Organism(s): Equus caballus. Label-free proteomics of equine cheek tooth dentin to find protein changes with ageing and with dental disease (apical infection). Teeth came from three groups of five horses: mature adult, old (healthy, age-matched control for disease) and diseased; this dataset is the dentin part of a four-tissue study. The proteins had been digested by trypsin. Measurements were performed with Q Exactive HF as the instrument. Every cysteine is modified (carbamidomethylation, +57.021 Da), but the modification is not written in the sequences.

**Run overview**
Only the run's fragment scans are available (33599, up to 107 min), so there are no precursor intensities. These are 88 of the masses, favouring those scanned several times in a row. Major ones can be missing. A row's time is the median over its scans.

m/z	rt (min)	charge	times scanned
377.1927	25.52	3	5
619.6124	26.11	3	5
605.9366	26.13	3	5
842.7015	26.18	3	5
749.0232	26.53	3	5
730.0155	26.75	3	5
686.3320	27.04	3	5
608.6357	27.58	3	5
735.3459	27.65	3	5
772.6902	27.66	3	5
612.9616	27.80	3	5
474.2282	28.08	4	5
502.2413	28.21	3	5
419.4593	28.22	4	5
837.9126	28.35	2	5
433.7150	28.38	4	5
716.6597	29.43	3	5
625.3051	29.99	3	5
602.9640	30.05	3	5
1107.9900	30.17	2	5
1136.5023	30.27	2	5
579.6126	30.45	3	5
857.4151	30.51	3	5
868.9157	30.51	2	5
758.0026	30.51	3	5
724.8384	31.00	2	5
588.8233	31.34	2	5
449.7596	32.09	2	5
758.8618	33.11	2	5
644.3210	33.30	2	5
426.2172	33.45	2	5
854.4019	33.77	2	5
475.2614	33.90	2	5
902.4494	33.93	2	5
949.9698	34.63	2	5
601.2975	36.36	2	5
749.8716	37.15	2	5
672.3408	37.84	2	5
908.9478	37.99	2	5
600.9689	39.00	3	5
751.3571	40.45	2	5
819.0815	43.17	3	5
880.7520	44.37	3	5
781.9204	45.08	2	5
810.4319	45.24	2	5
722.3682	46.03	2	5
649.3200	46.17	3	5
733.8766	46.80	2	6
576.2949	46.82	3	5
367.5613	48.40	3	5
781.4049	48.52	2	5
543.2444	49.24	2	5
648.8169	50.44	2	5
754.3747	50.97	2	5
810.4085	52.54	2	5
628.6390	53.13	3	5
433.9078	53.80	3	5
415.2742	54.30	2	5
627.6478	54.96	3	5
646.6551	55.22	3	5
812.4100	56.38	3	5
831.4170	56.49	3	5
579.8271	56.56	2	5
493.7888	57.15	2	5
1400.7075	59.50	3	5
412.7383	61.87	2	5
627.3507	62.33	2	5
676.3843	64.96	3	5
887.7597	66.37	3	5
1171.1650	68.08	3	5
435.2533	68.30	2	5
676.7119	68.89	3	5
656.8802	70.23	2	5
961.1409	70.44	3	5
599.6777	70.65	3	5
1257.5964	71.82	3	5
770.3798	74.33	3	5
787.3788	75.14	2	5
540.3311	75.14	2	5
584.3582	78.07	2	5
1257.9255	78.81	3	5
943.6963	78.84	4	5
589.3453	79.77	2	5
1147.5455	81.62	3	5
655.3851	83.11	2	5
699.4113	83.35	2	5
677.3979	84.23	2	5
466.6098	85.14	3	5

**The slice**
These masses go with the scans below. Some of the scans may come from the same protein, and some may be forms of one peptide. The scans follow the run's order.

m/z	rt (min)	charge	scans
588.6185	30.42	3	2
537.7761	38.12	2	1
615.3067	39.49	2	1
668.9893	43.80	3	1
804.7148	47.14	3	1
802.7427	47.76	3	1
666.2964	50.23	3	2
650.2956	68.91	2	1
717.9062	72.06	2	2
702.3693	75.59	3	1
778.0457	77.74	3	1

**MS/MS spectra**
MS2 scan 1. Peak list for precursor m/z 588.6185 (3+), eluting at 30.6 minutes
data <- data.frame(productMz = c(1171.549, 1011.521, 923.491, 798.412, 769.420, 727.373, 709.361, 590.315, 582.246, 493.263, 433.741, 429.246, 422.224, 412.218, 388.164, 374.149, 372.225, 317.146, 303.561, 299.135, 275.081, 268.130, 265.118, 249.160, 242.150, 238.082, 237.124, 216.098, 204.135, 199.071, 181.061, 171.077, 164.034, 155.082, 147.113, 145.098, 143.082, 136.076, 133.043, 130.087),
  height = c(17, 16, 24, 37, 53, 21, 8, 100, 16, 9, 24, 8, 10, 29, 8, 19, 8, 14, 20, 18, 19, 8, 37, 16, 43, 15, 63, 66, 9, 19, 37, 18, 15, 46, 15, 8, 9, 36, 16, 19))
Ions assigned:
* 130.087 = y1-NH3
* 133.043 = immonium C(cam)
* 136.076 = immonium Y
* 147.113 = y1
* 199.071 = b2-NH3
* 216.098 = b2
* 237.124 = internal TY-CO
* 265.118 = internal TY
* 275.081 = internal CN
* 299.135 = b3-H2O
* 317.146 = b3
* 374.149 = internal CNV
* 388.164 = internal ICN
* 422.224 = y4
* 493.263 = y5
* 590.315 = y6
* 709.361 = y7-H2O
* 727.373 = y7
* 798.412 = y8
* 1011.521 = y10
* 1171.549 = y11
First choice: SQTYICNVAHPASSTK
ID confidence: 0.99
Runners-up: none close
Source protein: Immunoglobulin heavy constant mu (IGHM, A0A5F5PLA4)

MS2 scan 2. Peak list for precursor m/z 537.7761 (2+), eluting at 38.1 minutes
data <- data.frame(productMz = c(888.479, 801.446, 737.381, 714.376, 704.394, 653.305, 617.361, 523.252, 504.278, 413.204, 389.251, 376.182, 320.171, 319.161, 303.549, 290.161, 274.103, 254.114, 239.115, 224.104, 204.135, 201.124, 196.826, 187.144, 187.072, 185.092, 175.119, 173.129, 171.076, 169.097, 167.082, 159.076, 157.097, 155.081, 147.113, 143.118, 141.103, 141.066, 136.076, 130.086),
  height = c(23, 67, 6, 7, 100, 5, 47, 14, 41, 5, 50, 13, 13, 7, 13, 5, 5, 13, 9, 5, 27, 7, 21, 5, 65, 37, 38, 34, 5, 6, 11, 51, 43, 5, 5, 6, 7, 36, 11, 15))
Ions assigned:
* 157.097 = internal SP-CO
* 159.076 = a2
* 167.082 = internal SP-H2O
* 173.129 = internal SL-CO
* 175.119 = y1
* 185.092 = internal SP
* 187.072 = b2
* 201.124 = internal SL
* 274.103 = b3
* 389.251 = y3
* 413.204 = internal PSLD
* 504.278 = y4
* 617.361 = y5
* 704.394 = y6
* 801.446 = y7
* 888.479 = y8
First choice: GESPSLDTLR
ID confidence: 0.99
Runners-up: none close
Source protein: Collagen type XXII alpha 1 chain (COL22A1, A0A9L0R018)

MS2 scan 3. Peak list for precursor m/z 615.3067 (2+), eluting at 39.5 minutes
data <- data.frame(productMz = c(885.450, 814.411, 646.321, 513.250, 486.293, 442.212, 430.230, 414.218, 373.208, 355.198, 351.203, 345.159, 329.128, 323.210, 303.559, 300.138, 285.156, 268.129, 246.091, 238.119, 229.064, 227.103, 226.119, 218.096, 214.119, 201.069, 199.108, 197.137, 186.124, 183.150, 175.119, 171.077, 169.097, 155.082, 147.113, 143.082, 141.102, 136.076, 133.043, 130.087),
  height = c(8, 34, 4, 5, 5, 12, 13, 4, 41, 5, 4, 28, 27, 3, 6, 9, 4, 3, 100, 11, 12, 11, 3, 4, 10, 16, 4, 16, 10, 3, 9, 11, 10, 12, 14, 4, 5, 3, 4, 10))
Ions assigned:
* 130.087 = y1-NH3
* 133.043 = immonium C(cam)
* 141.102 = internal AP-CO
* 147.113 = y1
* 169.097 = internal AP
* 186.124 = internal NV-CO
* 199.108 = internal PE-CO
* 214.119 = internal NV
* 218.096 = a2
* 227.103 = internal PE
* 229.064 = b2-NH3
* 246.091 = b2
* 285.156 = internal NVA
* 329.128 = internal PAC
* 345.159 = b3
* 355.198 = y3-H2O
* 373.208 = y3
* 442.212 = internal PACL
* 486.293 = y4
* 513.250 = b5
* 646.321 = y5
* 814.411 = y7
* 885.450 = y8
First choice: MNVAPACLPEK
ID confidence: 0.99
Runners-up: none close
Source protein: Coagulation factor X (F10, F6TDH5)

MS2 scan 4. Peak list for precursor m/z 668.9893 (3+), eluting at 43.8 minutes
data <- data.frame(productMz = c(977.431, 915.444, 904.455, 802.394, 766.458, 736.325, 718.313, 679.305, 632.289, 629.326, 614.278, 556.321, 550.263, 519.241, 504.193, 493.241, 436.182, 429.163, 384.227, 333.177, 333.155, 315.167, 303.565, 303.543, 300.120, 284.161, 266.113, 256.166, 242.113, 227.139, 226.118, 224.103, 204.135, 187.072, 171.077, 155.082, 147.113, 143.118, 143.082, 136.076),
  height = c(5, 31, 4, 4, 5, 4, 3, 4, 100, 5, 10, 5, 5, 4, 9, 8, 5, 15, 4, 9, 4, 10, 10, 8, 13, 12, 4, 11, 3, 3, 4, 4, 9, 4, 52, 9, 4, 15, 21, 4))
Ions assigned:
* 143.082 = internal P[+15.9949]G-CO
* 147.113 = y1
* 155.082 = internal GP
* 171.077 = internal P[+15.9949]G
* 187.072 = b2
* 204.135 = y2
* 224.103 = internal GPS-H2O
* 226.118 = internal PQ
* 227.139 = internal LP[+15.9949]
* 242.113 = internal GPS
* 266.113 = b3-H2O
* 284.161 = internal GLP[+15.9949]
* 300.120 = internal P[+15.9949]GE
* 315.167 = y3-H2O
* 333.177 = y3
* 429.163 = internal P[+15.9949]GEE
* 436.182 = b5-H2O
* 493.241 = internal PP[+15.9949]GPQ
* 519.241 = y5
* 550.263 = internal PP[+15.9949]GPQG
* 614.278 = y6-H2O
* 632.289 = y6
* 679.305 = b7
* 718.313 = b8-H2O
* 736.325 = b8
* 802.394 = y8
* 915.444 = y9
* 977.431 = b11
First choice: EGPP[+15.9949]GPQGPSGLP[+15.9949]GIP[+15.9949]GEEGK
ID confidence: 0.70
Runners-up: EGP[+15.9949]PGPQGPSGLP[+15.9949]GIP[+15.9949]GEEGK, probability 0.05
Same sequence; the site is what is uncertain.
Source protein: Collagen type XXII alpha 1 chain (COL22A1, A0A9L0R018), if the peptide is right

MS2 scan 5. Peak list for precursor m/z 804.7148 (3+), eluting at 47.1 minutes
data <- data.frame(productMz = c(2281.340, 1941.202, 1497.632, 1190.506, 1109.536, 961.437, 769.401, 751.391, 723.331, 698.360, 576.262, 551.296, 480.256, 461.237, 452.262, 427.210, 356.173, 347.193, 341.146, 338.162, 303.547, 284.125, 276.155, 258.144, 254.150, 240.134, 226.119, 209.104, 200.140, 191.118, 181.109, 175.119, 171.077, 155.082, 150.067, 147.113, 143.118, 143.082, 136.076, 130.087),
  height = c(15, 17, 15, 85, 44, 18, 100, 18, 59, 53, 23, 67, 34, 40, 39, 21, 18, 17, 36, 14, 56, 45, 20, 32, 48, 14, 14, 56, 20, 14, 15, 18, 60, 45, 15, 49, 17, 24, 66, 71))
Ions assigned:
* 130.087 = y1-NH3
* 147.113 = y1
* 155.082 = internal PG
* 181.109 = internal AH-CO
* 209.104 = internal AH
* 226.119 = internal APG
* 254.150 = b3-H2O
* 258.144 = y2-H2O
* 276.155 = y2
* 284.125 = internal PGE
* 341.146 = internal PGEG
* 347.193 = y3
* 356.173 = internal HAF
* 427.210 = internal AHAF
* 452.262 = a5
* 461.237 = y4
* 480.256 = b5
* 551.296 = b6
* 576.262 = y5
* 698.360 = b7
* 723.331 = y6
* 751.391 = b8-H2O
* 769.401 = b8
* 961.437 = y8
* 1109.536 = b12
* 1190.506 = y11
First choice: GTLAHAFAPGEGLGGDTHFDNAEK
ID confidence: 0.99
Runners-up: none close
Source protein: Matrix metallopeptidase 20 (MMP20, F7BFH0)

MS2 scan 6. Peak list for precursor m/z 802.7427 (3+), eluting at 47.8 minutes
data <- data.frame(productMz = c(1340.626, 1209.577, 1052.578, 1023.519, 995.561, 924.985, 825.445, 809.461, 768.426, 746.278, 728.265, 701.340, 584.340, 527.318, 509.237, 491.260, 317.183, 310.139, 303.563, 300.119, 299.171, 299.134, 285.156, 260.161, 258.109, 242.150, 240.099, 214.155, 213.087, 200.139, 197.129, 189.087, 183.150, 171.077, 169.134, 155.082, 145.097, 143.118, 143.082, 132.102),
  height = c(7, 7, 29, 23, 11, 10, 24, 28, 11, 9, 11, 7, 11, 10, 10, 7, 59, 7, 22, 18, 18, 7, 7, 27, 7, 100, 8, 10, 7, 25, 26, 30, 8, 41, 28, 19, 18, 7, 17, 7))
Ions assigned:
* 214.155 = a3
* 242.150 = b3
* 260.161 = y2
* 285.156 = internal GQV
* 299.134 = internal P[+15.9949]GQ
* 299.171 = y3-H2O
* 300.119 = internal GEP[+15.9949]
* 317.183 = y3
* 527.318 = y5
* 584.340 = y6
* 768.426 = y8
* 825.445 = y9
First choice: AGLMGEP[+15.9949]GRP[+15.9949]GQVGLEGPSGPIGP[+15.9949]K
ID confidence: 0.30
Runners-up: none close
Source protein: Collagen type XXII alpha 1 chain (COL22A1, A0A9L0R018), if the peptide is right

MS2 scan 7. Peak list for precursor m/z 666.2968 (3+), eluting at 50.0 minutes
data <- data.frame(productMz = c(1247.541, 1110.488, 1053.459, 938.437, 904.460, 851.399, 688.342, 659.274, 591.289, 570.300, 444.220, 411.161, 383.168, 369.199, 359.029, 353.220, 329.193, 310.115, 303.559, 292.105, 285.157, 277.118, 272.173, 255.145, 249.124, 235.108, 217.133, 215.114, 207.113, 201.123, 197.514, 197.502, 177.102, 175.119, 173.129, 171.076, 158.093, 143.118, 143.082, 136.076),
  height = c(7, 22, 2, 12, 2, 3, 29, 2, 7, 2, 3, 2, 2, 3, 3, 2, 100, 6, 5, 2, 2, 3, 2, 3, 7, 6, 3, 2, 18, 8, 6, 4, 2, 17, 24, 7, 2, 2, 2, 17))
Ions assigned:
* 136.076 = immonium Y
* 158.093 = y1-NH3
* 173.129 = a2
* 175.119 = y1
* 201.123 = b2
* 207.113 = internal SF-CO
* 235.108 = internal SF
* 249.124 = internal FE-CO
* 255.145 = y2-NH3
* 272.173 = y2
* 277.118 = internal FE
* 310.115 = internal GDH
* 329.193 = y3
* 411.161 = internal TGDH
* 444.220 = y4
* 591.289 = y5
* 688.342 = y6
* 851.399 = y7
* 938.437 = y8
* 1053.459 = y9
* 1110.488 = y10
* 1247.541 = y11
First choice: ISFETGDHGDSYPFDGPR
ID confidence: 0.99
Runners-up: none close
Source protein: Matrix metallopeptidase 20 (MMP20, F7BFH0)

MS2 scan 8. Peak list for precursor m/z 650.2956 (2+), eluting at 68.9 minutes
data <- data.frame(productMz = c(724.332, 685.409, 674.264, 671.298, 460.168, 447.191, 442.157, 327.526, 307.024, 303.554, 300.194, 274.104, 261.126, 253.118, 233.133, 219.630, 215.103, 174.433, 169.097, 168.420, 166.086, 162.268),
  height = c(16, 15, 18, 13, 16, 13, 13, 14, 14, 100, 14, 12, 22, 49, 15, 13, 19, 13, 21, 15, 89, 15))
Ions assigned:
* 166.086 = y1
* 215.103 = b2
* 253.118 = y2
* 274.104 = internal SGE
* 447.191 = internal ADIM[+15.9949]
* 674.264 = b7
First choice: VDSGEADIM[+15.9949]ISF
ID confidence: 0.85
Runners-up: none close
Source protein: Matrix metallopeptidase 20 (MMP20, F7BFH0)

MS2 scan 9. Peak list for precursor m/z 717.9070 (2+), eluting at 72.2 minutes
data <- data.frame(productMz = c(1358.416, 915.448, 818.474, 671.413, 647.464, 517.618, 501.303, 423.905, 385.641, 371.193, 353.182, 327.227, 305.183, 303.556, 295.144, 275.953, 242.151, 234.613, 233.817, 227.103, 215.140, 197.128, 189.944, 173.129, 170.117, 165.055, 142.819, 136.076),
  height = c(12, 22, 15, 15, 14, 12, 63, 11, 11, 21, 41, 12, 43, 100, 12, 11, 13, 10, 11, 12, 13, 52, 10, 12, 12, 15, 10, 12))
Ions assigned:
* 215.140 = a2
* 305.183 = y3
* 353.182 = b3-H2O
* 371.193 = b3
* 501.303 = y5
* 671.413 = y7
* 818.474 = y8
First choice: ELQVFFGLPVTGK
ID confidence: 0.90
Runners-up: none close
Source protein: Matrix metallopeptidase 20 (MMP20, F7BFH0)

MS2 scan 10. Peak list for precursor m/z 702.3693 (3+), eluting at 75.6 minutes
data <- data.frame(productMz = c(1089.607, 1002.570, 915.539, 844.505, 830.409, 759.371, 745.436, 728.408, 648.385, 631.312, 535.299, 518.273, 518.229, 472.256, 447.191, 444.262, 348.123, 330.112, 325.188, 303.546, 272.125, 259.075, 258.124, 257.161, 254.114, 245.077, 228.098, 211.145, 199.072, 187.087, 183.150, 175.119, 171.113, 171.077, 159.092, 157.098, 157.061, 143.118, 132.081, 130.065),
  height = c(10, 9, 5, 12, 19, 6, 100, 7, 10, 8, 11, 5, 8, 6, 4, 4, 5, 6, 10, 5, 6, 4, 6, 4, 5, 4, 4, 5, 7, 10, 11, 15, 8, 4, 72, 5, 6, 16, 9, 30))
Ions assigned:
* 143.118 = a2
* 159.092 = immonium W
* 171.113 = b2
* 175.119 = y1
* 183.150 = internal PL-CO
* 211.145 = internal PL
* 257.161 = y2-NH3
* 258.124 = internal AW
* 325.188 = internal PLN
* 330.112 = internal EM[+15.9949]A-H2O
* 348.123 = internal EM[+15.9949]A
* 447.191 = b4
* 472.256 = internal PLNF
* 518.229 = b5
* 518.273 = y4-NH3
* 535.299 = y4
* 631.312 = b6
* 648.385 = y5
* 728.408 = y6-NH3
* 745.436 = y6
* 759.371 = b7
* 830.409 = b8
* 844.505 = y7
* 915.539 = y8
* 1002.570 = y9
* 1089.607 = y10
First choice: AVEM[+15.9949]ALQAWSSAVPLNFVR
ID confidence: 0.99
Runners-up: none close
Source protein: Matrix metallopeptidase 20 (MMP20, F7BFH0)

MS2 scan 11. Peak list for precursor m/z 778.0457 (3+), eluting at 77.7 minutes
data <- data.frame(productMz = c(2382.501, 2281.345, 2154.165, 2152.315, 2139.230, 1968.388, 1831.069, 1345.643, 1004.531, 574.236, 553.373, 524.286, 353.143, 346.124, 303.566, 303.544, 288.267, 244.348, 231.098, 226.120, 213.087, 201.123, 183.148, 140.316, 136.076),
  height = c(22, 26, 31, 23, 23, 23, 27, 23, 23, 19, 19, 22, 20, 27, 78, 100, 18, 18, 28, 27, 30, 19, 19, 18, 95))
Ions assigned:
* 136.076 = immonium Y
* 213.087 = b2-H2O
* 231.098 = b2
* 346.124 = b3
* 524.286 = y4
* 1345.643 = y11
First choice: TEDVFPQGLPDEYAFVTTFR
ID confidence: 0.90
Runners-up: none close
Source protein: Collagen type XXII alpha 1 chain (COL22A1, A0A9L0R018)

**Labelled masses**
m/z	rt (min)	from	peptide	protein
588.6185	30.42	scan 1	SQTYICNVAHPASSTK	IGHM
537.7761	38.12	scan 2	GESPSLDTLR	COL22A1
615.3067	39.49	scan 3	MNVAPACLPEK	F10
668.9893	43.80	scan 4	EGPP[+15.9949]GPQGPSGLP[+15.9949]GIP[+15.9949]GEEGK (uncertain)	COL22A1, if the peptide is right
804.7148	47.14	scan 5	GTLAHAFAPGEGLGGDTHFDNAEK	MMP20
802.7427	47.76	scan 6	AGLMGEP[+15.9949]GRP[+15.9949]GQVGLEGPSGPIGP[+15.9949]K (only a guess)	COL22A1, if the peptide is right
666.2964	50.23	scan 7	ISFETGDHGDSYPFDGPR	MMP20
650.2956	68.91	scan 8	VDSGEADIM[+15.9949]ISF	MMP20
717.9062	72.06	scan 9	ELQVFFGLPVTGK	MMP20
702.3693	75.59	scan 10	AVEM[+15.9949]ALQAWSSAVPLNFVR	MMP20
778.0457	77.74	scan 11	TEDVFPQGLPDEYAFVTTFR	COL22A1

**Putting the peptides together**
- Scans 2 and 11: 2 peptides of Collagen type XXII alpha 1 chain (COL22A1, A0A9L0R018). These scans cover residues 290-309 and 1440-1449 of its 1610 residues. Scans 4 and 6 may belong here too.
- Scans 5, 7, 8, 9 and 10: 5 peptides of Matrix metallopeptidase 20 (MMP20, F7BFH0). These scans cover residues 74-86 and 141-210 of its 483 residues.